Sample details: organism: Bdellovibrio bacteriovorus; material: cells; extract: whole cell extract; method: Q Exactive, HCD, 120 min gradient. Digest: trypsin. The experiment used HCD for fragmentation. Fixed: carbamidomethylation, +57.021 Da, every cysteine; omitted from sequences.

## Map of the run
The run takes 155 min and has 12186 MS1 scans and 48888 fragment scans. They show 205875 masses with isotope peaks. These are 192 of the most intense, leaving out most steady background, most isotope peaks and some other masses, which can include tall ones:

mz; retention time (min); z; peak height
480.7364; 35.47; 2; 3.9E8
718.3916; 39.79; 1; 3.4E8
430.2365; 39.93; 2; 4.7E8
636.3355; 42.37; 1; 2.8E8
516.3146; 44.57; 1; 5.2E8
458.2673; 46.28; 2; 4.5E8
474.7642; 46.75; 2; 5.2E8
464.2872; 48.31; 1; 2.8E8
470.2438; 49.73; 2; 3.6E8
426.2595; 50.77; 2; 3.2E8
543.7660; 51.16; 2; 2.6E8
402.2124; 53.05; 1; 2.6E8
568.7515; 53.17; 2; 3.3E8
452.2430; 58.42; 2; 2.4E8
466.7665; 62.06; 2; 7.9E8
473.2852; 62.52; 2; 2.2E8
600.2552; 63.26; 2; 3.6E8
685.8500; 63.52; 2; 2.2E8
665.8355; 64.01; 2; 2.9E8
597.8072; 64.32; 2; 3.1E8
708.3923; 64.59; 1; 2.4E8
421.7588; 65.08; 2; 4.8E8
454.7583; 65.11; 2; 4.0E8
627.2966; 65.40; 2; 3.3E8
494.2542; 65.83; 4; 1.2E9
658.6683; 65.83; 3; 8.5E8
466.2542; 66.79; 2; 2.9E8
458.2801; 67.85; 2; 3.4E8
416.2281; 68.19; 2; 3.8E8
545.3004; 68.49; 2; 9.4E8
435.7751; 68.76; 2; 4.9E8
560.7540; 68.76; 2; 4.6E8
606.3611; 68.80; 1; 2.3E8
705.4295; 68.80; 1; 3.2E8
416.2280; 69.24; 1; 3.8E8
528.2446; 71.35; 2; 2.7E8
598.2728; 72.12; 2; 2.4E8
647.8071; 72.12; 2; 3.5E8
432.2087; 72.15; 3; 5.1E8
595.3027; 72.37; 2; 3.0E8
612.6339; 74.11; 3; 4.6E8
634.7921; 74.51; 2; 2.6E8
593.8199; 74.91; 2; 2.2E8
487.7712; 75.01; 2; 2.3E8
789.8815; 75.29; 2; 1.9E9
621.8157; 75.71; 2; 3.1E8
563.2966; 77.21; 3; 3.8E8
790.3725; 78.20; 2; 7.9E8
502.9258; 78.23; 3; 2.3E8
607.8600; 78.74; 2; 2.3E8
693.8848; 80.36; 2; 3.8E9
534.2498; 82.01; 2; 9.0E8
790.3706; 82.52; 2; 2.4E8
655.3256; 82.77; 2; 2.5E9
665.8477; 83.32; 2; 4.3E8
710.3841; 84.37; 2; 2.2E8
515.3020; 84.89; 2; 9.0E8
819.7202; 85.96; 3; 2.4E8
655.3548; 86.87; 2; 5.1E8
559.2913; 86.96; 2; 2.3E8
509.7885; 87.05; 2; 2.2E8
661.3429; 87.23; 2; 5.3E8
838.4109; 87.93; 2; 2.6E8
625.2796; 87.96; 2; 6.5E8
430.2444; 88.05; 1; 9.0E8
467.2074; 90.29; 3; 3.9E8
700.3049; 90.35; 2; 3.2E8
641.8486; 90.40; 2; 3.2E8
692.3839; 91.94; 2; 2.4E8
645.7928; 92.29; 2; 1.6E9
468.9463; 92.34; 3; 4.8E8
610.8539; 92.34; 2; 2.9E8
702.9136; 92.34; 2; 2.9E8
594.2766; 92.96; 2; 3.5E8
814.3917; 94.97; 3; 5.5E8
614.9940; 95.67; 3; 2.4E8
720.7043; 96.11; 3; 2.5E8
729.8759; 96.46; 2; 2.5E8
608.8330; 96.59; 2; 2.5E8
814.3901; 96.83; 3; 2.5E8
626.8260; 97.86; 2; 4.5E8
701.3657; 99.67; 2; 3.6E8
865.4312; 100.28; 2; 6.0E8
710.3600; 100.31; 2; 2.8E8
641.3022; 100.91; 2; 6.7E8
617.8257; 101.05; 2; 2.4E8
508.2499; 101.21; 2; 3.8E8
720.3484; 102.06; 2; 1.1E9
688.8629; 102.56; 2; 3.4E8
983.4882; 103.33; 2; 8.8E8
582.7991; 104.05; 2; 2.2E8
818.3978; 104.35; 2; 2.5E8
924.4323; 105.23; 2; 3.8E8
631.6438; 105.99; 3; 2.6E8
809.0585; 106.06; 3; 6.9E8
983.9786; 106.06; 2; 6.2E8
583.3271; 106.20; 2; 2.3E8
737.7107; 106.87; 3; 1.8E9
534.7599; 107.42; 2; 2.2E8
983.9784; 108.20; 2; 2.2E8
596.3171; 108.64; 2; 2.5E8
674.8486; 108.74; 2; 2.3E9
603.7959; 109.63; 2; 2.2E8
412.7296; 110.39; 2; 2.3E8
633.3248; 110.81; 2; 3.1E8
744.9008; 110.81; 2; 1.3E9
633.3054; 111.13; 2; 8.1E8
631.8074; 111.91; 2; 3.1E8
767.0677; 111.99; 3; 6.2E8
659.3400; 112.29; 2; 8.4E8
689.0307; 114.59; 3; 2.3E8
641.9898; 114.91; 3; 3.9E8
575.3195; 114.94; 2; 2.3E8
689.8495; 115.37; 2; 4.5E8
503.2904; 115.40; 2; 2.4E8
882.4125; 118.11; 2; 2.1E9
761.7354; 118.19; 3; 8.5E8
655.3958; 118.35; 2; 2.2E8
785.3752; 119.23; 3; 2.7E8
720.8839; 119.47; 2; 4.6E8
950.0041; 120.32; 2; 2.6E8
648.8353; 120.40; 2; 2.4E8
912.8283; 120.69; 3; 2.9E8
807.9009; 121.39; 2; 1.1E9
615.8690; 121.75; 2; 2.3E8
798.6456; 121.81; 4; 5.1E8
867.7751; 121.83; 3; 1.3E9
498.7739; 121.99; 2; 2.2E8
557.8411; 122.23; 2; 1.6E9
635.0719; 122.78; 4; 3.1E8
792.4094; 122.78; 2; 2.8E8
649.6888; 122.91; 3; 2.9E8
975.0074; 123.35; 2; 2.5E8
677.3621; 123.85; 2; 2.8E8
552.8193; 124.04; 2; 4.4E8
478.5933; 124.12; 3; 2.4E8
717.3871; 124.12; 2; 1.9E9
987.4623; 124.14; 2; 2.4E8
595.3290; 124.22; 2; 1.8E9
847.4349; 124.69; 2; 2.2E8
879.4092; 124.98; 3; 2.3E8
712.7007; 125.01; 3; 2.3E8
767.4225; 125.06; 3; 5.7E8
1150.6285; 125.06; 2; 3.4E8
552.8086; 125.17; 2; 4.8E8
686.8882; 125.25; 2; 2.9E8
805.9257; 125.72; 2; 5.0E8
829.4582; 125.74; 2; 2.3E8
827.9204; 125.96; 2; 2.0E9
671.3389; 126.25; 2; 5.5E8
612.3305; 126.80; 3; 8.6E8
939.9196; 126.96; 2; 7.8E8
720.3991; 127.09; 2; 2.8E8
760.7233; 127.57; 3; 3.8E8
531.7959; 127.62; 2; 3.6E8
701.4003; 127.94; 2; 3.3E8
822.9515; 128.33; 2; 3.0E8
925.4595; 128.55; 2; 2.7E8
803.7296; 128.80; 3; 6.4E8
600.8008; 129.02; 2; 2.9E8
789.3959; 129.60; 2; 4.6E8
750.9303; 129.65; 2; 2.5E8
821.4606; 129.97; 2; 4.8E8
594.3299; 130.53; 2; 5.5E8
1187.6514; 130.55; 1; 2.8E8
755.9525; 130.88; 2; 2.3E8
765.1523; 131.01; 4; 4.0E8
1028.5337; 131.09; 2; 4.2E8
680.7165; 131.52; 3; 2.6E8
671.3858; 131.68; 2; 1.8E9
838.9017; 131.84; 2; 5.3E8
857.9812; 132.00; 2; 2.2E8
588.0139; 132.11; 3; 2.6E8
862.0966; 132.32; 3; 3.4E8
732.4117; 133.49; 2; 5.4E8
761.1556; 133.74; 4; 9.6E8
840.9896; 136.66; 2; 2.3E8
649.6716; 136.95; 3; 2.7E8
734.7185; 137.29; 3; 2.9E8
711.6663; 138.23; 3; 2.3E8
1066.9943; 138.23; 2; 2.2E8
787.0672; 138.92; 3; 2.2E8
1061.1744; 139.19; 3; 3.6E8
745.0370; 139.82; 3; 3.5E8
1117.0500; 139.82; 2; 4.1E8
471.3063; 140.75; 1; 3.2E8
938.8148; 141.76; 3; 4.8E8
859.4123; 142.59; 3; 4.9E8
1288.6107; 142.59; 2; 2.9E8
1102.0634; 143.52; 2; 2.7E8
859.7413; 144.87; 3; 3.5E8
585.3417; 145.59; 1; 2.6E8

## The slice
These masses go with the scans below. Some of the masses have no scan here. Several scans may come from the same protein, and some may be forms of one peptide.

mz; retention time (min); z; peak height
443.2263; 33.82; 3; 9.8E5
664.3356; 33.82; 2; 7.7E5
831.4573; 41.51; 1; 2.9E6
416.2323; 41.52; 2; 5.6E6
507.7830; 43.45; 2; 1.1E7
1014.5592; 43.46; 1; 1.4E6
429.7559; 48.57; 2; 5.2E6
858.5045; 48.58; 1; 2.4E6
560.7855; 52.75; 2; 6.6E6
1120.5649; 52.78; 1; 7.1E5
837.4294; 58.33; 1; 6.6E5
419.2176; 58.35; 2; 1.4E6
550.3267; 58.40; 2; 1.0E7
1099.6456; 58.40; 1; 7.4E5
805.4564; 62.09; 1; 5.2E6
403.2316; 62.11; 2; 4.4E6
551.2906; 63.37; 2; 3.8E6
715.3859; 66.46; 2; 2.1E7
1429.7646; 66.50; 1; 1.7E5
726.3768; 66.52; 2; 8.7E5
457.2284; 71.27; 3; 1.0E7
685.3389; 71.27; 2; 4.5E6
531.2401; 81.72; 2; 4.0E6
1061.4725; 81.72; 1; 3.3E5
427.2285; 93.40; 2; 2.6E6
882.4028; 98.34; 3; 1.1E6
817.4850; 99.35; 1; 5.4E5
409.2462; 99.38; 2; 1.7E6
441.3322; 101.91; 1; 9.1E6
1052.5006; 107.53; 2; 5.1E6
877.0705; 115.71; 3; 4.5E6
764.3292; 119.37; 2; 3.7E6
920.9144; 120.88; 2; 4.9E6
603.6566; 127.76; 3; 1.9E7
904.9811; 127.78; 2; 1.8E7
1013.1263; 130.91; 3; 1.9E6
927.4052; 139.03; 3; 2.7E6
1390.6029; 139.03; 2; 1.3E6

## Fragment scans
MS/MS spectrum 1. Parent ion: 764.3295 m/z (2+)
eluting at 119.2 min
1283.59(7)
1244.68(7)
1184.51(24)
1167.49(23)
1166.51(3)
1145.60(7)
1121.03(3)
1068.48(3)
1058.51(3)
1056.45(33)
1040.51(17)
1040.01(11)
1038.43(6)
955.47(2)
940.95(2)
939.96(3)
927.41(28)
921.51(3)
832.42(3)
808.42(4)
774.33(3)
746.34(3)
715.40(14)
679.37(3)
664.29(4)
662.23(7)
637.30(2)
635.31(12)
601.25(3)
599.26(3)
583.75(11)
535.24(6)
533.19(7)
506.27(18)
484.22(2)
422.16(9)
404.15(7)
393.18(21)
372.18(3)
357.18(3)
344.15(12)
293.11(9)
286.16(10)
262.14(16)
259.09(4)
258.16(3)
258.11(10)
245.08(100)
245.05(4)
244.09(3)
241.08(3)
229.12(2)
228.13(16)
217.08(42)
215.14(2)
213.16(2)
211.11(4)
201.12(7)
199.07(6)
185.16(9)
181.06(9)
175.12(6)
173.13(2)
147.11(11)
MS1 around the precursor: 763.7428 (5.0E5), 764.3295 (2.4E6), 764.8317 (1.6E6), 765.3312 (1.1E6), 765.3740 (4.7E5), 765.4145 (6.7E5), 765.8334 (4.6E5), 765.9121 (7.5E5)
Ions assigned: 147.11: y1 | 262.14: y2 | 393.18: y3 | 506.27: y4 | 635.31: y5 | 927.41: y7 | 1056.45: y8 | 1184.51: y9 | 1283.59: y10 | 245.08: b2 | 344.15: b3 | 601.25: b5 | 746.34: y6-H2O | 1166.51: y9-H2O | 1167.49: y9-NH3 | 583.75: y9-H2O^2 | 217.08: a2 | 201.12: int. EV-CO | 211.11: int. EV-H2O | 228.13: int. VQ | 229.12: int. EV | 241.08: int. EE-H2O | 258.11: int. QE | 259.09: int. EE | 293.11: int. EY | 357.18: int. EVQ | 372.18: int. EEL | 404.15: int. EYE-H2O | 422.16: int. EYE
Suggested sequence: DEVQEYEELMDK, probability 0.99

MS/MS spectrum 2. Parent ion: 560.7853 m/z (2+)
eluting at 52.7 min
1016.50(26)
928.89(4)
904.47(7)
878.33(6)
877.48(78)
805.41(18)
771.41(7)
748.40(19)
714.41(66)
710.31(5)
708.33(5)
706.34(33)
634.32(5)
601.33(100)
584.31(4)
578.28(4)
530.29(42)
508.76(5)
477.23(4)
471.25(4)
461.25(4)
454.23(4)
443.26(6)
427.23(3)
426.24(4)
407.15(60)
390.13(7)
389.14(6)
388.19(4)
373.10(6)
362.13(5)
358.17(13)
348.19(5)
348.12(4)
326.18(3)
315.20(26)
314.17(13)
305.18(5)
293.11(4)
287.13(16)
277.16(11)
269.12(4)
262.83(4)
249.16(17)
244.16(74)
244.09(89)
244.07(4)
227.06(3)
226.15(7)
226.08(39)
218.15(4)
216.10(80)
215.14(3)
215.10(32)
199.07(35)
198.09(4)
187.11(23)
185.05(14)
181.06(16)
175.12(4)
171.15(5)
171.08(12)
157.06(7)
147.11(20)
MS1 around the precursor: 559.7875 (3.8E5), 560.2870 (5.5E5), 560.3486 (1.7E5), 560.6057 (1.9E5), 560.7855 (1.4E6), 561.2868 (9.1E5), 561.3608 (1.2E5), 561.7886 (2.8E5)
Ions assigned: 147.11: y1 | 244.16: y2 | 315.20: y3 | 443.26: y4 | 530.29: y5 | 601.33: y6 | 714.41: y7 | 877.48: y8 | 244.09: b2 | 407.15: b3 | 226.15: y2-H2O | 426.24: y4-NH3 | 584.31: y6-NH3 | 226.08: b2-H2O | 227.06: b2-NH3 | 389.14: b3-H2O | 390.13: b3-NH3 | 216.10: a2 | 249.16: int. YL-CO | 269.12: int. ASQ-H2O | 277.16: int. YL | 287.13: int. ASQ | 348.19: int. YLA | 358.17: int. ASQA | 477.23: int. EYLA
Suggested sequence: NEYLASQAPK, probability 0.99

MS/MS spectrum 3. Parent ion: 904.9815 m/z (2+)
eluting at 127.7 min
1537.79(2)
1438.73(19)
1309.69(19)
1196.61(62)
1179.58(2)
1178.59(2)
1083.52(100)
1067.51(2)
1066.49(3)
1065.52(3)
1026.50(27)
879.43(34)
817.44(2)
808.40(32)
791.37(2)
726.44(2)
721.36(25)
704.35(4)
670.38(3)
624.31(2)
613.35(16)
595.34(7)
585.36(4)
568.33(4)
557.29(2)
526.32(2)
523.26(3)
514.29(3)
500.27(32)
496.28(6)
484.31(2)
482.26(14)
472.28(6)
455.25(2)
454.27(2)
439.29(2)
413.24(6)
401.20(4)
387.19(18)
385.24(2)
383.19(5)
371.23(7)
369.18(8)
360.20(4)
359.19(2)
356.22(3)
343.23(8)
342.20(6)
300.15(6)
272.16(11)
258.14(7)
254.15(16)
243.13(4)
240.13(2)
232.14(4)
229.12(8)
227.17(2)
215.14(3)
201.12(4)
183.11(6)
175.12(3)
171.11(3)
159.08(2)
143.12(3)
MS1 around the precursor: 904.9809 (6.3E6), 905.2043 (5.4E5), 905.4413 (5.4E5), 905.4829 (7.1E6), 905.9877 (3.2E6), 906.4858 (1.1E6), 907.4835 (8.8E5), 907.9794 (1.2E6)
Ions assigned: 175.12: y1 | 232.14: y2 | 360.20: y3 | 523.26: y4 | 624.31: y5 | 721.36: y6 | 808.40: y7 | 879.43: y8 | 1026.50: y9 | 1083.52: y10 | 1196.61: y11 | 1309.69: y12 | 1438.73: y13 | 1537.79: y14 | 201.12: b2 | 272.16: b3 | 371.23: b4 | 500.27: b5 | 613.35: b6 | 726.44: b7 | 791.37: y7-NH3 | 1065.52: y10-H2O | 1066.49: y10-NH3 | 1178.59: y11-H2O | 1179.58: y11-NH3 | 183.11: b2-H2O | 254.15: b3-H2O | 482.26: b5-H2O | 595.34: b6-H2O | 343.23: a4 | 472.28: a5 | 585.36: a6 | 143.12: int. AV-CO | 159.08: int. SA | 171.11: int. AV | 215.14: int. EI-CO | 227.17: int. II | 229.12: int. VE | 240.13: int. SAV-H2O | 243.13: int. EI | 258.14: int. SAV | 300.15: int. AVE | 342.20: int. VEI | 356.22: int. EII | 387.19: int. SAVE | 413.24: int. AVEI
Suggested sequence: ISAVEIIGFASPTYQGR, probability 0.99

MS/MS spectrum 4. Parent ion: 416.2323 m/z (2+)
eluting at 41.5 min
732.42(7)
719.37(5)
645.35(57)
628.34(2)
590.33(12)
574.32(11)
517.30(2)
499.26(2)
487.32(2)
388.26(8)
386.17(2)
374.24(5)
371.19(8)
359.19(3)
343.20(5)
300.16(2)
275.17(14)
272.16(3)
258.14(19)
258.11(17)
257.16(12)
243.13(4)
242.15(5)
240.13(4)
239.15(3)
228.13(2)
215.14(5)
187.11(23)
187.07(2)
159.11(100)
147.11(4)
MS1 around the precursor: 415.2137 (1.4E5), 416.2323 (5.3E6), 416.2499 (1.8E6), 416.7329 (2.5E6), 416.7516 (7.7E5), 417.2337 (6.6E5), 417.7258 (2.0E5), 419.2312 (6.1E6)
Ions assigned: 147.11: y1 | 275.17: y2 | 388.26: y3 | 517.30: y4 | 574.32: y5 | 645.35: y6 | 187.11: b2 | 258.14: b3 | 257.16: y2-H2O | 240.13: b3-H2O | 159.11: a2 | 187.07: int. GE | 215.14: int. EI-CO | 228.13: int. VAG | 242.15: int. IQ | 243.13: int. EI | 258.11: int. AGE | 300.16: int. GEI | 371.19: int. EIQ
Suggested sequence: SVAGEIQK, probability 0.99

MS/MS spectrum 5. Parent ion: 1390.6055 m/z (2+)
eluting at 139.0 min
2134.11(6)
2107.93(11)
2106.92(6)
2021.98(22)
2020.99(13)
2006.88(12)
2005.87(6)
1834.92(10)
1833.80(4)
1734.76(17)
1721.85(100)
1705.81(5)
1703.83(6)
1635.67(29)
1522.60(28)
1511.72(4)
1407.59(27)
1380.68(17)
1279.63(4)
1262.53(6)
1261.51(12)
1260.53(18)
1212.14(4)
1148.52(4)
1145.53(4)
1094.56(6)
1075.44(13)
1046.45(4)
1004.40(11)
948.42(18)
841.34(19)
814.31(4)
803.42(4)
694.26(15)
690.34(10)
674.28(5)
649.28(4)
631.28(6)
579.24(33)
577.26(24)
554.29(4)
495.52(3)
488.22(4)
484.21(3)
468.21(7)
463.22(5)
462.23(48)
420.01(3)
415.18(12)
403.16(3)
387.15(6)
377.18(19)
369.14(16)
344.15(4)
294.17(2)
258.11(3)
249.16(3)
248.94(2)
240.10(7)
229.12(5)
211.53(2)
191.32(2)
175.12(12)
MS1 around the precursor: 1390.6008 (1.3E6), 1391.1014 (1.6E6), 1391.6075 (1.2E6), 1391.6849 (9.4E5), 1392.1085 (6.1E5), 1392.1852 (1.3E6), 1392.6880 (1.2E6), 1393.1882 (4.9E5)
Ions assigned: 175.12: y1 | 377.18: y3 | 579.24: y5 | 694.26: y6 | 841.34: y7 | 1004.40: y8 | 1075.44: y9 | 1260.53: y11 | 1407.59: y12 | 1522.60: y13 | 1635.67: y14 | 1734.76: y15 | 1833.80: y16 | 2005.87: y18 | 2106.92: y19 | 415.18: b4 | 674.28: b6 | 1046.45: b10 | 1145.53: b11 | 344.15: int. DID | 488.22: int. IDMQ | 2006.88: y18 iso1 | 2107.93: y19 iso1
Suggested sequence: ADIDMQTGDVVLDFGQAYFDSDSDR, probability 0.99

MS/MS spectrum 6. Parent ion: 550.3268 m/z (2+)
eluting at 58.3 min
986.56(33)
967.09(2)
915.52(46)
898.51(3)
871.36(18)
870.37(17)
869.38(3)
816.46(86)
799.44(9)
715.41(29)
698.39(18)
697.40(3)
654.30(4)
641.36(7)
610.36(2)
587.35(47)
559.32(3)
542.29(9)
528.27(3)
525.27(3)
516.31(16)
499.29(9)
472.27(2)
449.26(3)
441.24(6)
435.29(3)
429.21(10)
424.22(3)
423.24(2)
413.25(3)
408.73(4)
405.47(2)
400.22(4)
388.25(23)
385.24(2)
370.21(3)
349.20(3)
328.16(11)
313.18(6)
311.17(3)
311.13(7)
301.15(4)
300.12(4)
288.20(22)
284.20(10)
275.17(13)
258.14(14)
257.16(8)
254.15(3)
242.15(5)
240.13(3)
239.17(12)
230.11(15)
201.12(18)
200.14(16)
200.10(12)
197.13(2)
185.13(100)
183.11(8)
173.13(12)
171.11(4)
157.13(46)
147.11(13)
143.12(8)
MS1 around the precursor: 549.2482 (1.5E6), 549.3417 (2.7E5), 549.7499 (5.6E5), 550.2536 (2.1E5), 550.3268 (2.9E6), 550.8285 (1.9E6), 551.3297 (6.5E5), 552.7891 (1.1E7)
Ions assigned: 147.11: y1 | 275.17: y2 | 388.25: y3 | 516.31: y4 | 587.35: y5 | 715.41: y6 | 816.46: y7 | 408.73: y7^2 | 915.52: y8 | 986.56: y9 | 185.13: b2 | 284.20: b3 | 385.24: b4 | 257.16: y2-H2O | 258.14: y2-NH3 | 698.39: y6-NH3 | 400.22: y7-NH3^2 | 449.26: y8-H2O^2 | 157.13: a2 | 143.12: int. AV-CO | 171.11: int. AV | 173.13: int. VT-CO | 183.11: int. VT-H2O | 200.10: int. QA | 201.12: int. VT | 230.11: int. TQ | 242.15: int. QL | 301.15: int. TQA | 313.18: int. AQL | 328.16: int. QAQ | 370.21: int. QLQ | 429.21: int. TQAQ | 441.24: int. QAQL
Suggested sequence: IAVTQAQLQK, probability 0.99

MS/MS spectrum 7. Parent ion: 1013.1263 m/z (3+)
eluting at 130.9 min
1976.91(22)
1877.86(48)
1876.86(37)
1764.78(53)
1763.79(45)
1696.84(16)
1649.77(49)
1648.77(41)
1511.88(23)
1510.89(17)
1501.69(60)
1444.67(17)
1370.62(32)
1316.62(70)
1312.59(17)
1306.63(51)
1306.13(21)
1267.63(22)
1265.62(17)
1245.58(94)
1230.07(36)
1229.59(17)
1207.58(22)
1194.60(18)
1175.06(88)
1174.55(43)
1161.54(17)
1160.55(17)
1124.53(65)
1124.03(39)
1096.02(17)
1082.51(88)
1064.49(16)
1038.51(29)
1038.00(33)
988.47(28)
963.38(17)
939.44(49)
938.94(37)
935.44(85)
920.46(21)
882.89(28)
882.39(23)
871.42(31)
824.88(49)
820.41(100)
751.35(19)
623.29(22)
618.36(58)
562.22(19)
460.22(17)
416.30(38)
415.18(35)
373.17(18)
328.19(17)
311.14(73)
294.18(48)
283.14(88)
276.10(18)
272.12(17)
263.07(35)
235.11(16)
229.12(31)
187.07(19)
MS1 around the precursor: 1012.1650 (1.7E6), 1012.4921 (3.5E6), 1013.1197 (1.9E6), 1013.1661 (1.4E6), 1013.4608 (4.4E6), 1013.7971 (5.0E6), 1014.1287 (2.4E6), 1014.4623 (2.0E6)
Ions assigned: 416.30: y3 | 618.36: y5 | 820.41: y7 | 935.44: y8 | 1082.51: y9 | 1245.58: y10 | 623.29: y10^2 | 1316.62: y11 | 1444.67: y12 | 1501.69: y13 | 751.35: y13^2 | 1648.77: y14 | 824.88: y14^2 | 1763.79: y15 | 882.39: y15^2 | 1876.86: y16 | 938.94: y16^2 | 988.47: y17^2 | 1038.00: y18^2 | 1124.03: y20^2 | 1174.55: y21^2 | 187.07: b2 | 415.18: b4 | 562.22: b5 | 963.38: b9 | 1064.49: y9-H2O | 1229.59: y22-H2O^2 | 1230.07: y22-NH3^2 | 229.12: int. DI | 235.11: int. AY | 263.07: int. DM[Oxidation] | 272.12: int. GDV | 276.10: int. M[Oxidation]Q | 283.14: int. YF-CO | 311.14: int. YF | 328.19: int. VLD | 373.17: int. TGDV | 882.89: y15^2 iso1 | 939.44: y16^2 iso1 | 1124.53: y20^2 iso1 | 1649.77: y14 iso1 | 1764.78: y15 iso1 | 1877.86: y16 iso1
Suggested sequence: ADIDM[Oxidation]QTGDVVLDFGQAYFDSDSDRLK, probability 0.99

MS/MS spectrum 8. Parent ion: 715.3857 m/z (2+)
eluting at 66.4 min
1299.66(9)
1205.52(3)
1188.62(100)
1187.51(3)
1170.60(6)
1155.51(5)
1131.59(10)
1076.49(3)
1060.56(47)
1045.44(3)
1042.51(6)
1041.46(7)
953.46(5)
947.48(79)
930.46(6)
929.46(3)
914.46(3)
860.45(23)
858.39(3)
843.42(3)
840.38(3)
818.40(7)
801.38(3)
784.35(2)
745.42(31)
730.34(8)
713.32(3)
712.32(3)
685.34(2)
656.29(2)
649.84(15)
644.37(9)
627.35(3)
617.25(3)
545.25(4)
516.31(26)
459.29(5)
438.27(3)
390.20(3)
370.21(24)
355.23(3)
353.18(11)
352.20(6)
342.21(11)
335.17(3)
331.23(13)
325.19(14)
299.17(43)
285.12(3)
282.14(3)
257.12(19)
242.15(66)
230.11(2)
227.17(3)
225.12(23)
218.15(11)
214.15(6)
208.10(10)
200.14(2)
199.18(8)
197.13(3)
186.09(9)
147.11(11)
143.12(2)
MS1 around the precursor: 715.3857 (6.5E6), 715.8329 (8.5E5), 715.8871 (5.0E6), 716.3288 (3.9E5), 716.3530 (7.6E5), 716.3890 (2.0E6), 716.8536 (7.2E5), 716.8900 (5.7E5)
Ions assigned: 147.11: y1 | 218.15: y2 | 331.23: y3 | 459.29: y4 | 516.31: y5 | 644.37: y6 | 745.42: y7 | 860.45: y8 | 947.48: y9 | 1060.56: y10 | 1131.59: y11 | 1188.62: y12 | 242.15: b2 | 299.17: b3 | 370.21: b4 | 914.46: b9 | 200.14: y2-H2O | 627.35: y6-NH3 | 843.42: y8-NH3 | 929.46: y9-H2O | 930.46: y9-NH3 | 1170.60: y12-H2O | 1299.66: y13-NH3 | 649.84: y13-H2O^2 | 225.12: b2-NH3 | 282.14: b3-NH3 | 352.20: b4-H2O | 353.18: b4-NH3 | 214.15: a2 | 342.21: a4 | 186.09: int. QG | 230.11: int. TQ | 257.12: int. QGA
Suggested sequence: LQGALSDTQGQLAK, probability 0.99

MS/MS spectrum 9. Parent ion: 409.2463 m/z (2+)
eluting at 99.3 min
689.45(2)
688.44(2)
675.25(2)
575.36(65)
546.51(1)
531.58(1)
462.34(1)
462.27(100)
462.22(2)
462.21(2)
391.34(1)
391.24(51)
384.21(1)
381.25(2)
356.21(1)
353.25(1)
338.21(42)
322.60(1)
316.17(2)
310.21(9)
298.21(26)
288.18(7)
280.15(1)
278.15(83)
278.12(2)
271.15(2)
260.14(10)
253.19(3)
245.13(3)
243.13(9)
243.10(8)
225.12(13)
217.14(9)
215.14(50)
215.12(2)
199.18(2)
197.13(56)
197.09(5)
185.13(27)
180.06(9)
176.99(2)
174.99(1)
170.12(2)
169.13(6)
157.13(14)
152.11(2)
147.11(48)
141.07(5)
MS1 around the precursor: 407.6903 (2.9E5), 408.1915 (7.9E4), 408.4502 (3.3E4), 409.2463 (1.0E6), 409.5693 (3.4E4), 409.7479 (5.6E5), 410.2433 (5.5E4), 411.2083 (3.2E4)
Ions assigned: 147.11: y1 | 278.15: y2 | 391.24: y3 | 462.27: y4 | 575.36: y5 | 288.18: y5^2 | 688.44: y6 | 243.13: b2 | 260.14: y2-H2O | 225.12: b2-H2O | 338.21: b3-H2O | 215.14: a2 | 157.13: int. LA-CO | 185.13: int. LA | 217.14: int. LM-CO | 245.13: int. LM | 298.21: int. LLA | 316.17: int. ALM
Suggested sequence: ELLALMK, probability 0.99

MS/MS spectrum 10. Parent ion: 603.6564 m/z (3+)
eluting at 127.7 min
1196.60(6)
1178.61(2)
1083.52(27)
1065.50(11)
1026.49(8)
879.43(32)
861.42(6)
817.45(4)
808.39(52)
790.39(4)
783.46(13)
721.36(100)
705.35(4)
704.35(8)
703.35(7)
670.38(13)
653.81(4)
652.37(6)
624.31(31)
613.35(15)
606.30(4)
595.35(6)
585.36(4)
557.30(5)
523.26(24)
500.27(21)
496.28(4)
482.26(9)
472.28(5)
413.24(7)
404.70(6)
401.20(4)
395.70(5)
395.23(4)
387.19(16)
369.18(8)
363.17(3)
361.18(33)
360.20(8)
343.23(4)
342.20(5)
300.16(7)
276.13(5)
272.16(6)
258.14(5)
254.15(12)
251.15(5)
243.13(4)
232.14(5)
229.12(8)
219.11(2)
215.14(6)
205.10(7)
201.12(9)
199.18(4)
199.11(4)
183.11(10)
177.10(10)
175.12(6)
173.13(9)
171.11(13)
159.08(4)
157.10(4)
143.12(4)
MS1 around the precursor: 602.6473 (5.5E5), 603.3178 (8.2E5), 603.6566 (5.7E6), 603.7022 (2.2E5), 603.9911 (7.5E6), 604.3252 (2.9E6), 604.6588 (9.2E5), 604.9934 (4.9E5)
The same neutral mass as scan 3, at another charge and at about the same time. The peaks in common include that scan's y4, y5, y6, y7, y8, y9, y10 and y11.
Ions assigned: 175.12: y1 | 232.14: y2 | 360.20: y3 | 523.26: y4 | 624.31: y5 | 721.36: y6 | 361.18: y6^2 | 808.39: y7 | 404.70: y7^2 | 879.43: y8 | 1026.49: y9 | 1083.52: y10 | 1196.60: y11 | 201.12: b2 | 272.16: b3 | 500.27: b5 | 613.35: b6 | 783.46: b8 | 606.30: y5-H2O | 703.35: y6-H2O | 790.39: y7-H2O | 395.70: y7-H2O^2 | 861.42: y8-H2O | 1065.50: y10-H2O | 183.11: b2-H2O | 254.15: b3-H2O | 482.26: b5-H2O | 595.35: b6-H2O | 173.13: a2 | 472.28: a5 | 585.36: a6 | 143.12: int. AV-CO | 159.08: int. SA | 171.11: int. AV | 177.10: int. GF-CO | 199.11: int. PT | 205.10: int. GF | 215.14: int. EI-CO | 219.11: int. FA | 229.12: int. VE | 243.13: int. EI | 258.14: int. SAV | 276.13: int. GFA | 300.16: int. AVE | 342.20: int. VEI | 363.17: int. GFAS | 387.19: int. SAVE | 413.24: int. AVEI
Suggested sequence: ISAVEIIGFASPTYQGR, probability 0.99

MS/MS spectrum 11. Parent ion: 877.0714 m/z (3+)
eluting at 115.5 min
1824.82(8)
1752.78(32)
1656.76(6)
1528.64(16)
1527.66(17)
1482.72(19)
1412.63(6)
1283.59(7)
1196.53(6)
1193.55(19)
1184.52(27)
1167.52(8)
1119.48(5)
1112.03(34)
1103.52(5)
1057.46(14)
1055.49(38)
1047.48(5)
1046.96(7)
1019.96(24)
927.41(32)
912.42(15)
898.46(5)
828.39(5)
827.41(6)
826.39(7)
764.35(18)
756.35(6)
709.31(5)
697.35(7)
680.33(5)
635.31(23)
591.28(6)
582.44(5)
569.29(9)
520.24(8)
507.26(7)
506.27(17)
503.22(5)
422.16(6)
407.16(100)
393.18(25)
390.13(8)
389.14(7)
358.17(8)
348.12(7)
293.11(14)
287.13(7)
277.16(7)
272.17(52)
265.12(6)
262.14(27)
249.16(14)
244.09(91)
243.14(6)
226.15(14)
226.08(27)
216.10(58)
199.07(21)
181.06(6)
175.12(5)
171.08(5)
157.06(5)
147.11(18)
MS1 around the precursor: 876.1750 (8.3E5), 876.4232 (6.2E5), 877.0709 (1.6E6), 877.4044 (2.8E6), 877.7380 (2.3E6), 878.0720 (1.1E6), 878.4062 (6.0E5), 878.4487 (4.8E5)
Compared with scan 1, this peptide measures about 1101.55 Da heavier. The peaks in common include scan 1's y1, y2, y3, y4, y5, y7, y9 and y10.
Ions assigned: 147.11: y1 | 262.14: y2 | 393.18: y3 | 506.27: y4 | 635.31: y5 | 764.35: y6 | 927.41: y7 | 1184.52: y9 | 1283.59: y10 | 1412.63: y11 | 1527.66: y12 | 828.39: y13^2 | 1752.78: y14 | 912.42: y15^2 | 1019.96: y17^2 | 1055.49: y18^2 | 1112.03: y19^2 | 1193.55: y20^2 | 244.09: b2 | 407.16: b3 | 520.24: b4 | 591.28: b5 | 1046.96: y18-NH3^2 | 1103.52: y19-NH3^2 | 226.08: b2-H2O | 389.14: b3-H2O | 390.13: b3-NH3 | 503.22: b4-NH3 | 216.10: a2 | 226.15: int. PK | 243.14: int. EL | 249.16: int. YL-CO | 265.12: int. EY-CO | 277.16: int. YL | 287.13: int. ASQ | 293.11: int. EY | 358.17: int. ASQA | 422.16: int. EYE | 569.29: int. PKDEV | 697.35: int. PKDEVQ
Suggested sequence: NEYLASQAPKDEVQEYEELMDK, probability 0.99

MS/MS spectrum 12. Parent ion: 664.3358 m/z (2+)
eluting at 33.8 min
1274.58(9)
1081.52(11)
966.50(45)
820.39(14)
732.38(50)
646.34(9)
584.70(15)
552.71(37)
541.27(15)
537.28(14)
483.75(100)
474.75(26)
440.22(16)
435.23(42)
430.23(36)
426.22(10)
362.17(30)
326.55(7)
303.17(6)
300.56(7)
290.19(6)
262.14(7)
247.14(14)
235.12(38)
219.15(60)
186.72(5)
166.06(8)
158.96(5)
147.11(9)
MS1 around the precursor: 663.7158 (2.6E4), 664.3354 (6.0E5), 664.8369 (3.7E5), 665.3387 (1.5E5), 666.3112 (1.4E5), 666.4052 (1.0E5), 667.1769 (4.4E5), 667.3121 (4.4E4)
Ions assigned: 147.11: y1 | 262.14: y2 | 430.23: y4 | 732.38: y7 | 435.23: y8^2 | 966.50: y9 | 483.75: y9^2 | 1081.52: y10 | 541.27: y10^2 | 247.14: b2 | 362.17: b3 | 426.22: y8-H2O^2 | 474.75: y9-H2O^2 | 219.15: a2 | 235.12: int. PH
Suggested sequence: FVDPHSSKPADK, probability 0.99

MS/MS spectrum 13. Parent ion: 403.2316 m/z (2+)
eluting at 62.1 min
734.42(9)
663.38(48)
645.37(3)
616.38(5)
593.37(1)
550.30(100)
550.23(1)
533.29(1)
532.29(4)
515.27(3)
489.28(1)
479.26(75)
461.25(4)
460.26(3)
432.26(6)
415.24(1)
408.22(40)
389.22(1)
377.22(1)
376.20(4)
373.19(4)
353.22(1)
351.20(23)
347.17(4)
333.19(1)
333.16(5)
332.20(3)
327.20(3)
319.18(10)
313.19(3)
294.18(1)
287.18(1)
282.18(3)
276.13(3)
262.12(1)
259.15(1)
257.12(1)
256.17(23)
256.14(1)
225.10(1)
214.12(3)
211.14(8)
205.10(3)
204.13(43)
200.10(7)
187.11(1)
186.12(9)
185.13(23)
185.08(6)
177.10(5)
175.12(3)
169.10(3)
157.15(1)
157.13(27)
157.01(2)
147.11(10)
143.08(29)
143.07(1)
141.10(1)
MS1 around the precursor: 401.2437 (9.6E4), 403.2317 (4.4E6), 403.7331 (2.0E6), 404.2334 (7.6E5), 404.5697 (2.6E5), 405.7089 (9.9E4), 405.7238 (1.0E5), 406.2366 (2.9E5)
Ions assigned: 147.11: y1 | 204.13: y2 | 351.20: y3 | 408.22: y4 | 479.26: y5 | 550.30: y6 | 663.38: y7 | 332.20: y7^2 | 734.42: y8 | 143.08: b2 | 256.17: b3 | 327.20: b4 | 186.12: y2-H2O | 187.11: y2-NH3 | 333.19: y3-H2O | 157.13: int. AL-CO | 177.10: int. GF-CO | 185.13: int. AL | 200.10: int. AAG | 205.10: int. GF | 262.12: int. GFG | 276.13: int. AGF | 313.19: int. LAAG | 333.16: int. AGFG | 347.17: int. AAGF
Suggested sequence: AALAAGFGK, probability 0.99

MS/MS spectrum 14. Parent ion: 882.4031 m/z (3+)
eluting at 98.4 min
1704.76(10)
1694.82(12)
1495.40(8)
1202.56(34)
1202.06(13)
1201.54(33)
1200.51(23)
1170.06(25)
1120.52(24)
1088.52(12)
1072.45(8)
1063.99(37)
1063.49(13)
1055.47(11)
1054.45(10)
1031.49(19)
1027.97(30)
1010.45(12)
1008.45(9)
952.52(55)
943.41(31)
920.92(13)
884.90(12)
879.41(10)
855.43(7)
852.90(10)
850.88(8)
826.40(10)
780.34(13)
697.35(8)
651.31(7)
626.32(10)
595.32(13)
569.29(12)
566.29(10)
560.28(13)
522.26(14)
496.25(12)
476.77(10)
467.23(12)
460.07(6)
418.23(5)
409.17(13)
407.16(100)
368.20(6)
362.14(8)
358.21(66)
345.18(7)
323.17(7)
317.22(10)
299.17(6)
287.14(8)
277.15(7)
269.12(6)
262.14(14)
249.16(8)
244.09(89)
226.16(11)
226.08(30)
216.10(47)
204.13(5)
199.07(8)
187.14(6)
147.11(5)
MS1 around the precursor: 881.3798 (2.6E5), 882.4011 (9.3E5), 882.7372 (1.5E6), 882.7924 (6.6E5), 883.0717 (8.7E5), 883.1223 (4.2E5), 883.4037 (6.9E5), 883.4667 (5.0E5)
Compared with scan 11, the neutral mass is about 16.00 Da heavier. Recurring here: scan 11's b2, b3, y1 and y2. Shifted by that mass: scan 11's y3 to 409.17, y4 to 522.26, y5 to 651.31, y6 to 780.34, y7 to 943.41.
Ions assigned: 147.11: y1 | 262.14: y2 | 409.17: y3 | 522.26: y4 | 651.31: y5 | 780.34: y6 | 943.41: y7 | 1072.45: y8 | 1200.51: y9 | 884.90: y14^2 | 1027.97: y17^2 | 1063.49: y18^2 | 1201.54: y20^2 | 244.09: b2 | 407.16: b3 | 345.18: y3-CH4SO | 879.41: y7-CH4SO | 1008.45: y8-CH4SO | 1054.45: y8-H2O | 852.90: y14-CH4SO^2 | 1031.49: y18-CH4SO^2 | 226.08: b2-H2O | 216.10: a2 | 226.16: int. PK | 249.16: int. YL-CO | 269.12: int. ASQ-H2O | 277.15: int. YL | 287.14: int. ASQ | 569.29: int. PKDEV | 697.35: int. PKDEVQ
Suggested sequence: NEYLASQAPKDEVQEYEELM[Oxidation]DK, probability 0.99

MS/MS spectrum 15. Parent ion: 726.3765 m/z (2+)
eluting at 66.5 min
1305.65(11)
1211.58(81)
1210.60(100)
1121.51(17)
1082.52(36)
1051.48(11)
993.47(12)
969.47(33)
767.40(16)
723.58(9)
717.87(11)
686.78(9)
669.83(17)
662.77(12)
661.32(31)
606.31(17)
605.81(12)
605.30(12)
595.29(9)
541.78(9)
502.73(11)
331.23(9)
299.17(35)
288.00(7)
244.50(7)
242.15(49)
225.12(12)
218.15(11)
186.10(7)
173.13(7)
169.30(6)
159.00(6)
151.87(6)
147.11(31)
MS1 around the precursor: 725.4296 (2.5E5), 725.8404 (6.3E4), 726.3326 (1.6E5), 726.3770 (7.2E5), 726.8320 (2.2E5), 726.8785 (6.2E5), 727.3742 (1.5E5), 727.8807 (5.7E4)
Compared with scan 8, the neutral mass is about 21.98 Da heavier. Recurring here: scan 8's b2, b3, y1, y2 and y3. Shifted by that mass: that scan's y9 to 969.47, y12 to 1210.60.
Ions assigned: 147.11: y1 | 218.15: y2 | 331.23: y3 | 969.47: y9 | 541.78: y10^2 | 1210.60: y12 | 605.81: y12^2 | 669.83: y13^2 | 242.15: b2 | 299.17: b3 | 993.47: b10 | 1121.51: b11 | 1305.65: b13 | 661.32: y13-NH3^2 | 225.12: b2-NH3 | 717.87: precursor-NH3^2 | 606.31: y12^2 iso1
Suggested sequence: LQGALSDTQGQLAK + a sodium ion in place of a proton (+21.982 Da) (site open), probability 0.90

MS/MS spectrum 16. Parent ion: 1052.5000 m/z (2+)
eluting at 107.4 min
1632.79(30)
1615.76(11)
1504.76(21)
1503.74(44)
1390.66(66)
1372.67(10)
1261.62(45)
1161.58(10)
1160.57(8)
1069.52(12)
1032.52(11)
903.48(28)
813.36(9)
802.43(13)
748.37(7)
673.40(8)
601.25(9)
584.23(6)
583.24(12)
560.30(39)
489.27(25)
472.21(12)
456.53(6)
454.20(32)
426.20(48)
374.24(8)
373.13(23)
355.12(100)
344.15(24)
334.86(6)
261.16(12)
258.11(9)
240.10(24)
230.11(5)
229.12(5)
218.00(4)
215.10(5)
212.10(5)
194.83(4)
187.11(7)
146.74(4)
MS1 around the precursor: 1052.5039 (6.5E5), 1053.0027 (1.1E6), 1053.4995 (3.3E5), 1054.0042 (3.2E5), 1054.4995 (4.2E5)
Ions assigned: 261.16: y2 | 374.24: y3 | 489.27: y4 | 560.30: y5 | 673.40: y6 | 802.43: y7 | 903.48: y8 | 1032.52: y9 | 1160.57: y10 | 1261.62: y11 | 1390.66: y12 | 1503.74: y13 | 1632.79: y14 | 258.11: b2 | 373.13: b3 | 472.21: b4 | 601.25: b5 | 1615.76: b14 | 1372.67: y12-H2O | 240.10: b2-H2O | 355.12: b3-H2O | 454.20: b4-H2O | 583.24: b5-H2O | 230.11: a2 | 187.11: int. DV-CO | 215.10: int. DV | 229.12: int. VE | 344.15: int. DVE
Suggested sequence: EQDVEIETQETEIADLNK, probability 0.99

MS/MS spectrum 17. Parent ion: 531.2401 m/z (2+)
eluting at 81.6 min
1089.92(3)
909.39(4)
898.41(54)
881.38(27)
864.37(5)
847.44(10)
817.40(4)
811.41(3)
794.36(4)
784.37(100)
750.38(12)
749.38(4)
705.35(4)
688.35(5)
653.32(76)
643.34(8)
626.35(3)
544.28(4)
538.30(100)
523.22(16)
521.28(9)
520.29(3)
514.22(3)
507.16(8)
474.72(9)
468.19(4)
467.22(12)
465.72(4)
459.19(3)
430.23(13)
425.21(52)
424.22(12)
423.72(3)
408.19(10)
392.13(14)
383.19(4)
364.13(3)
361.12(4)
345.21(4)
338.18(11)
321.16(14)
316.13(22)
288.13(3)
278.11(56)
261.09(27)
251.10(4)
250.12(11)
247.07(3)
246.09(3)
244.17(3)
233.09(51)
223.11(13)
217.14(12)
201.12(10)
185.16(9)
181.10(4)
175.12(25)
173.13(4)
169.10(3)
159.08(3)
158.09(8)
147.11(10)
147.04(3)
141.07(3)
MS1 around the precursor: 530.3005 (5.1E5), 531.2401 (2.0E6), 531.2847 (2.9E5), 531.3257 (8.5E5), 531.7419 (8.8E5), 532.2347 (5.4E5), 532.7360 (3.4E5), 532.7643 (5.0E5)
Ions assigned: 175.12: y1 | 338.18: y2 | 425.21: y3 | 538.30: y4 | 653.32: y5 | 784.37: y6 | 898.41: y7 | 278.11: b2 | 158.09: y1-NH3 | 321.16: y2-NH3 | 408.19: y3-NH3 | 520.29: y4-H2O | 881.38: y7-NH3 | 261.09: b2-NH3 | 392.13: b3-NH3 | 250.12: a2 | 173.13: int. LS-CO | 201.12: int. LS | 223.11: int. SY-CO | 233.09: int. SY-H2O | 246.09: int. NM | 247.07: int. MD | 251.10: int. SY | 361.12: int. NMD
Suggested sequence: YNMDLSYR, probability 0.99

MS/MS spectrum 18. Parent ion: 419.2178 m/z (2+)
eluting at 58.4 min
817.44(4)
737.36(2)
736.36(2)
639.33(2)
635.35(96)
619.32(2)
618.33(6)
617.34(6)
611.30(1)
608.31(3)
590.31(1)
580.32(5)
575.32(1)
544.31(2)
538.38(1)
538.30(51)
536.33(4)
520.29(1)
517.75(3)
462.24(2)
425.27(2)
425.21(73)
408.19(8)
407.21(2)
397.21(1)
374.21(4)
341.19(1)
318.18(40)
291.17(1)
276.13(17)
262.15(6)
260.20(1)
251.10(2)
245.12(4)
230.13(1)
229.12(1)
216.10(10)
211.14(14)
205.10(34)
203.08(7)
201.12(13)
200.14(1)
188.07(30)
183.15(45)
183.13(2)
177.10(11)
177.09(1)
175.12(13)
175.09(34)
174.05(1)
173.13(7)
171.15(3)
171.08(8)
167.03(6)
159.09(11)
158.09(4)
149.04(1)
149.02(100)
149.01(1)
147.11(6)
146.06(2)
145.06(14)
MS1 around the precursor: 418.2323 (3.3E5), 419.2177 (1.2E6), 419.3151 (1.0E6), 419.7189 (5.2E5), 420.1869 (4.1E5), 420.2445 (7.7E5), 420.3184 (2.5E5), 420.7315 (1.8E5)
Ions assigned: 175.12: y1 | 262.15: y2 | 425.21: y3 | 538.30: y4 | 635.35: y5 | 318.18: y5^2 | 203.08: b2 | 158.09: y1-NH3 | 245.12: y2-NH3 | 407.21: y3-H2O | 408.19: y3-NH3 | 520.29: y4-H2O | 617.34: y5-H2O | 175.09: a2 | 183.15: int. PI-CO | 211.14: int. PI | 251.10: int. YS | 374.21: int. PIY
Suggested sequence: AMPIYSR, probability 0.99

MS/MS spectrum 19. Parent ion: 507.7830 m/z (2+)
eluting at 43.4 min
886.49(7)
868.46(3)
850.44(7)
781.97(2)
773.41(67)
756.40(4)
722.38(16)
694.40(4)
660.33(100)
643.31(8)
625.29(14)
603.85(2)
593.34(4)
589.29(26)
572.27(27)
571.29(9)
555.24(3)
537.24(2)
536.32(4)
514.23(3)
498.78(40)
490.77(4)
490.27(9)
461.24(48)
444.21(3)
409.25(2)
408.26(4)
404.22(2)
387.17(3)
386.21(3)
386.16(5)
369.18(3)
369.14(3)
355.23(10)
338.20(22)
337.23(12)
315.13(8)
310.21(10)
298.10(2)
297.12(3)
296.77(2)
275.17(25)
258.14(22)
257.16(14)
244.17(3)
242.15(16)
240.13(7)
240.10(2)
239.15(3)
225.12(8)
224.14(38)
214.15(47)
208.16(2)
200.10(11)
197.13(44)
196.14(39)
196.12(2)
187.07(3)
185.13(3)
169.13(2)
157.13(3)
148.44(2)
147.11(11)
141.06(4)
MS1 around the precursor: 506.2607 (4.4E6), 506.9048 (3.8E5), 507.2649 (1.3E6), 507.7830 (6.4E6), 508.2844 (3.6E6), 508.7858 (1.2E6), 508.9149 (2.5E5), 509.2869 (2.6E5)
Ions assigned: 147.11: y1 | 275.17: y2 | 404.22: y3 | 461.24: y4 | 589.29: y5 | 660.33: y6 | 773.41: y7 | 886.49: y8 | 242.15: b2 | 355.23: b3 | 257.16: y2-H2O | 258.14: y2-NH3 | 386.21: y3-H2O | 444.21: y4-NH3 | 571.29: y5-H2O | 572.27: y5-NH3 | 643.31: y6-NH3 | 224.14: b2-H2O | 225.12: b2-NH3 | 337.23: b3-H2O | 338.20: b3-NH3 | 408.26: b4-H2O | 536.32: b5-H2O | 593.34: b6-H2O | 722.38: b7-H2O | 850.44: b8-H2O | 214.15: a2 | 498.78: precursor-H2O^2 | 157.13: int. IA-CO | 185.13: int. IA | 187.07: int. GE | 200.10: int. AQ | 297.12: int. QGE-H2O | 315.13: int. QGE | 386.16: int. AQGE
Suggested sequence: QLIAQGEQK, probability 0.99

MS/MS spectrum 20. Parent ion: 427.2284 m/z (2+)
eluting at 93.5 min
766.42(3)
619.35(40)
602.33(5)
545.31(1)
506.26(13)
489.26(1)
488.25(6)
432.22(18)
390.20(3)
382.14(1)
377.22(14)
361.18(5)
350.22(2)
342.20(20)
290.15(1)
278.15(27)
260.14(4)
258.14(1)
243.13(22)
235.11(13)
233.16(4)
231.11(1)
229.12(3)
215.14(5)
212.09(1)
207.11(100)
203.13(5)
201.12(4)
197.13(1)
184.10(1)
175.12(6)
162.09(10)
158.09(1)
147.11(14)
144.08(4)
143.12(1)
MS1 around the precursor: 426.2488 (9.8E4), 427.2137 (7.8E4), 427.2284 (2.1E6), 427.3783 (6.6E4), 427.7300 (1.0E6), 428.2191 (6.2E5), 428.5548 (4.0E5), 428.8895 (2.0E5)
Ions assigned: 147.11: y1 | 278.15: y2 | 377.22: y3 | 506.26: y4 | 619.35: y5 | 766.42: y6 | 235.11: b2 | 260.14: y2-H2O | 488.25: y4-H2O | 602.33: y5-NH3 | 207.11: a2 | 201.12: int. EV-CO | 215.14: int. LE-CO | 229.12: int. EV | 243.13: int. LE | 342.20: int. LEV | 390.20: int. FLE
Suggested sequence: SFLEVMK, probability 0.99

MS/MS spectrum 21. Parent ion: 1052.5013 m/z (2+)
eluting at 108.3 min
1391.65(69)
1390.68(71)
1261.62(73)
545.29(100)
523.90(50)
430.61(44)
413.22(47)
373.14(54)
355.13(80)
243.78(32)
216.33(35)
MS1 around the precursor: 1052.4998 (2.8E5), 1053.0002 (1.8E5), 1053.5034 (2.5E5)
The same precursor as scan 16. Recurring here: scan 16's b3, y11 and y12.
Ions assigned: 1261.62: y11 | 1390.68: y12 | 373.14: b3 | 355.13: b3-H2O
Suggested sequence: EQDVEIETQETEIADLNK, probability 0.60

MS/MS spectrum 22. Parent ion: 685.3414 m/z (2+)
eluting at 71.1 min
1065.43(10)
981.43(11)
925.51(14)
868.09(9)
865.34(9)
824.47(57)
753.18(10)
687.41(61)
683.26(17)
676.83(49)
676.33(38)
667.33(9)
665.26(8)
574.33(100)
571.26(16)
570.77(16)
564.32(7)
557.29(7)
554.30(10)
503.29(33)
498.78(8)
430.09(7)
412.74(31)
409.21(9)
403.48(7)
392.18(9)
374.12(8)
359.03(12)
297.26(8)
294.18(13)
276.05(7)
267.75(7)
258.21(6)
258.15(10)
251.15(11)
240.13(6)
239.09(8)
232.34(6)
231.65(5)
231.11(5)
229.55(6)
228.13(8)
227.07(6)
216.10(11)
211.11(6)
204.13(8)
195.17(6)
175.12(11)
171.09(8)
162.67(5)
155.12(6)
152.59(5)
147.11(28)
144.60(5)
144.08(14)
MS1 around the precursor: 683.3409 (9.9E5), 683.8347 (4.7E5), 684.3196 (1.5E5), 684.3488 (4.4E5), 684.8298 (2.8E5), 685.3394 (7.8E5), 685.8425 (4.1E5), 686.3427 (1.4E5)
Ions assigned: 175.12: y1 | 503.29: y5 | 574.33: y6 | 687.41: y7 | 824.47: y8 | 412.74: y8^2 | 925.51: y9 | 498.78: y10^2 | 374.12: b3 | 683.26: b6 | 554.30: y11-H2O^2 | 227.07: b2-H2O | 665.26: b6-H2O | 676.33: precursor-H2O^2 | 676.83: precursor-NH3^2 | 251.15: int. HL
Suggested sequence: EDEATHLAGALSR, probability 0.99

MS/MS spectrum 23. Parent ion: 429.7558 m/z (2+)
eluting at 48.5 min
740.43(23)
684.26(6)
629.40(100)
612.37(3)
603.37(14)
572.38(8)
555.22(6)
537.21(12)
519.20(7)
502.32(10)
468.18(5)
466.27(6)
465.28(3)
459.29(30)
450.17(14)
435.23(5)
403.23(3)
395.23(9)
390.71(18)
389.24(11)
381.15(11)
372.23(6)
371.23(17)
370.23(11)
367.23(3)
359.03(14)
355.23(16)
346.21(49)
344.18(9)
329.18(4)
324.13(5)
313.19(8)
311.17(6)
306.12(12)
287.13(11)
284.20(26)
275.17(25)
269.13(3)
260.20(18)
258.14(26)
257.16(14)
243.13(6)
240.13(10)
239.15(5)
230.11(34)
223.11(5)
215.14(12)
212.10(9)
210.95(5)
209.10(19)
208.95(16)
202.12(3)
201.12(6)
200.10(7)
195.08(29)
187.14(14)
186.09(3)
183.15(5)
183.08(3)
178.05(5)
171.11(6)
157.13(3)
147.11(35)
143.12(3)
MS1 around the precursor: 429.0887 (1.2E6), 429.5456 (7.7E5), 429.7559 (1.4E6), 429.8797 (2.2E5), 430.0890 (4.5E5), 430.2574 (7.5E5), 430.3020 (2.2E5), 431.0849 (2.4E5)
Ions assigned: 147.11: y1 | 275.17: y2 | 346.21: y3 | 459.29: y4 | 572.38: y5 | 629.40: y6 | 230.11: b2 | 287.13: b3 | 257.16: y2-H2O | 258.14: y2-NH3 | 329.18: y3-NH3 | 612.37: y6-NH3 | 740.43: y7-NH3 | 212.10: b2-H2O | 269.13: b3-H2O | 202.12: a2 | 143.12: int. GL-CO | 171.11: int. GL | 186.09: int. QG | 200.10: int. AQ | 284.20: int. GLL | 313.19: int. LAQ | 355.23: int. GLLA
Suggested sequence: TQGLLAQK, probability 0.99
Probably mixed in: HADGSSETIELK, charge 3, m/z 429.55; its peaks: 209.10: b2 | 260.20: y2 | 324.13: b3 | 381.15: b4 | 389.24: y3 | 468.18: b5 | 502.32: y4 | 555.22: b6 | 603.37: y5 | 684.26: b7

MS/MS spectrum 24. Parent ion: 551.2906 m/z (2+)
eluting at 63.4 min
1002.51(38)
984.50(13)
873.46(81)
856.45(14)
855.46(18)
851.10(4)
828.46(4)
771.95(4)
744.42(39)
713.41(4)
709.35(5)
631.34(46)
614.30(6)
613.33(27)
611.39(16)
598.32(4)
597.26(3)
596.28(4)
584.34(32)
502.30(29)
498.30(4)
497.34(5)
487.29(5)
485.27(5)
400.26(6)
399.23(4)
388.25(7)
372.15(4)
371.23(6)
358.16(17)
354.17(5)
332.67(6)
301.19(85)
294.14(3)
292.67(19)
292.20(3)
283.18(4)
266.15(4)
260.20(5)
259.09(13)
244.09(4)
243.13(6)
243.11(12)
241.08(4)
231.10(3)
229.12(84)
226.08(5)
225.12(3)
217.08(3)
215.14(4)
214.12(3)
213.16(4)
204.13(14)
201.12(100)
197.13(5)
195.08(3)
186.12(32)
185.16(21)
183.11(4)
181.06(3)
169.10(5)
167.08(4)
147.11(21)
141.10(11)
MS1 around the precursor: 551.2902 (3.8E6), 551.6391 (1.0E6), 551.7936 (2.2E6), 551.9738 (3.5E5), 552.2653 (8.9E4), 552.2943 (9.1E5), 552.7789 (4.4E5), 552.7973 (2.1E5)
Ions assigned: 147.11: y1 | 260.20: y2 | 388.25: y3 | 502.30: y4 | 631.34: y5 | 744.42: y6 | 873.46: y7 | 1002.51: y8 | 229.12: b2 | 358.16: b3 | 371.23: y3-NH3 | 485.27: y4-NH3 | 613.33: y5-H2O | 855.46: y7-H2O | 856.45: y7-NH3 | 984.50: y8-H2O | 201.12: a2 | 215.14: int. EL-CO | 225.12: int. EL-H2O | 226.08: int. EN-H2O | 231.10: int. EE-CO | 241.08: int. EE-H2O | 243.11: int. NQ | 243.13: int. EL | 244.09: int. EN | 259.09: int. EE | 372.15: int. ENQ
Suggested sequence: VEELENQLK, probability 0.99

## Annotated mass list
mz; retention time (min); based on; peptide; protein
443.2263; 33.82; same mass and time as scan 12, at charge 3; FVDPHSSKPADK; Microtubule binding protein (Q6MNS1)
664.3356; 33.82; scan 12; FVDPHSSKPADK; Microtubule binding protein (Q6MNS1)
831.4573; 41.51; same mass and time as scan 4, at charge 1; SVAGEIQK; Microtubule binding protein (Q6MNS1)
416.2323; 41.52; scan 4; SVAGEIQK; Microtubule binding protein (Q6MNS1)
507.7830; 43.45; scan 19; QLIAQGEQK; Microtubule binding protein (Q6MNS1)
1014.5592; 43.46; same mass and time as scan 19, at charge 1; QLIAQGEQK; Microtubule binding protein (Q6MNS1)
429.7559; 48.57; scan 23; TQGLLAQK; Microtubule binding protein (Q6MNS1)
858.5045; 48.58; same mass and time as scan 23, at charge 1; TQGLLAQK; Microtubule binding protein (Q6MNS1)
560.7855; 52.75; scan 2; NEYLASQAPK; Microtubule binding protein (Q6MNS1)
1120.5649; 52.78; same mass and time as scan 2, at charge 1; NEYLASQAPK; Microtubule binding protein (Q6MNS1)
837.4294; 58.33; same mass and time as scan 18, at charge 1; AMPIYSR; Microtubule binding protein (Q6MNS1)
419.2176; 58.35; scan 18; AMPIYSR; Microtubule binding protein (Q6MNS1)
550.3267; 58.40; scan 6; IAVTQAQLQK; Microtubule binding protein (Q6MNS1)
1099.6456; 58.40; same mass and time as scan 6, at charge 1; IAVTQAQLQK; Microtubule binding protein (Q6MNS1)
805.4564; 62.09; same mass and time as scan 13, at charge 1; AALAAGFGK; Microtubule binding protein (Q6MNS1)
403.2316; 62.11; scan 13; AALAAGFGK; Microtubule binding protein (Q6MNS1)
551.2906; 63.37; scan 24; VEELENQLK; Microtubule binding protein (Q6MNS1)
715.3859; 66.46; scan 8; LQGALSDTQGQLAK; Microtubule binding protein (Q6MNS1)
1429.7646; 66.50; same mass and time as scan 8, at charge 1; LQGALSDTQGQLAK; Microtubule binding protein (Q6MNS1)
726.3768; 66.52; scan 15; LQGALSDTQGQLAK with a sodium ion in place of a proton (+21.982 Da); the site is not settled; Microtubule binding protein (Q6MNS1)
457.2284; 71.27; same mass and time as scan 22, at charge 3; EDEATHLAGALSR; Microtubule binding protein (Q6MNS1)
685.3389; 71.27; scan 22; EDEATHLAGALSR; Microtubule binding protein (Q6MNS1)
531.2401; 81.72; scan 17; YNMDLSYR; Microtubule binding protein (Q6MNS1)
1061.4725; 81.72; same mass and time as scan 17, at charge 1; YNMDLSYR; Microtubule binding protein (Q6MNS1)
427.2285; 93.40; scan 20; SFLEVMK; Microtubule binding protein (Q6MNS1)
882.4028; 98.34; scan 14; NEYLASQAPKDEVQEYEELM[Oxidation]DK; Microtubule binding protein (Q6MNS1)
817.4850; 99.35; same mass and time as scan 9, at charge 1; ELLALMK; Microtubule binding protein (Q6MNS1)
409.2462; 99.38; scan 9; ELLALMK; Microtubule binding protein (Q6MNS1)
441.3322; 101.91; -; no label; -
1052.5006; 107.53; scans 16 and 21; EQDVEIETQETEIADLNK; Microtubule binding protein (Q6MNS1)
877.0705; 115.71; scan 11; NEYLASQAPKDEVQEYEELMDK; Microtubule binding protein (Q6MNS1)
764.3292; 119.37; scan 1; DEVQEYEELMDK; Microtubule binding protein (Q6MNS1)
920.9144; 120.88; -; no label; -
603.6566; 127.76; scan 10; ISAVEIIGFASPTYQGR; Microtubule binding protein (Q6MNS1)
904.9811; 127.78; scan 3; ISAVEIIGFASPTYQGR; Microtubule binding protein (Q6MNS1)
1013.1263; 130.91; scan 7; ADIDM[Oxidation]QTGDVVLDFGQAYFDSDSDRLK; Microtubule binding protein (Q6MNS1)
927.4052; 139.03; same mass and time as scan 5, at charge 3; ADIDMQTGDVVLDFGQAYFDSDSDR; Microtubule binding protein (Q6MNS1)
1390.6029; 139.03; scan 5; ADIDMQTGDVVLDFGQAYFDSDSDR; Microtubule binding protein (Q6MNS1)

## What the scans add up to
- Scans 1, 2, 3, 4, 5, 6, 7, 8, 9, 10, 11, 12, 13, 14, 15, 16, 17, 18, 19, 20, 22, 23 and 24: 20 peptides of Microtubule binding protein (Bd1167, Q6MNS1). These scans cover residues 60-68, 75-96, 155-172, 179-197, 262-282, 303-311, 316-329, 339-346, 355-381, 391-397, 409-437, 442-449, 471-477 and 482-488 of its 522 residues. Scan 21 may belong here too.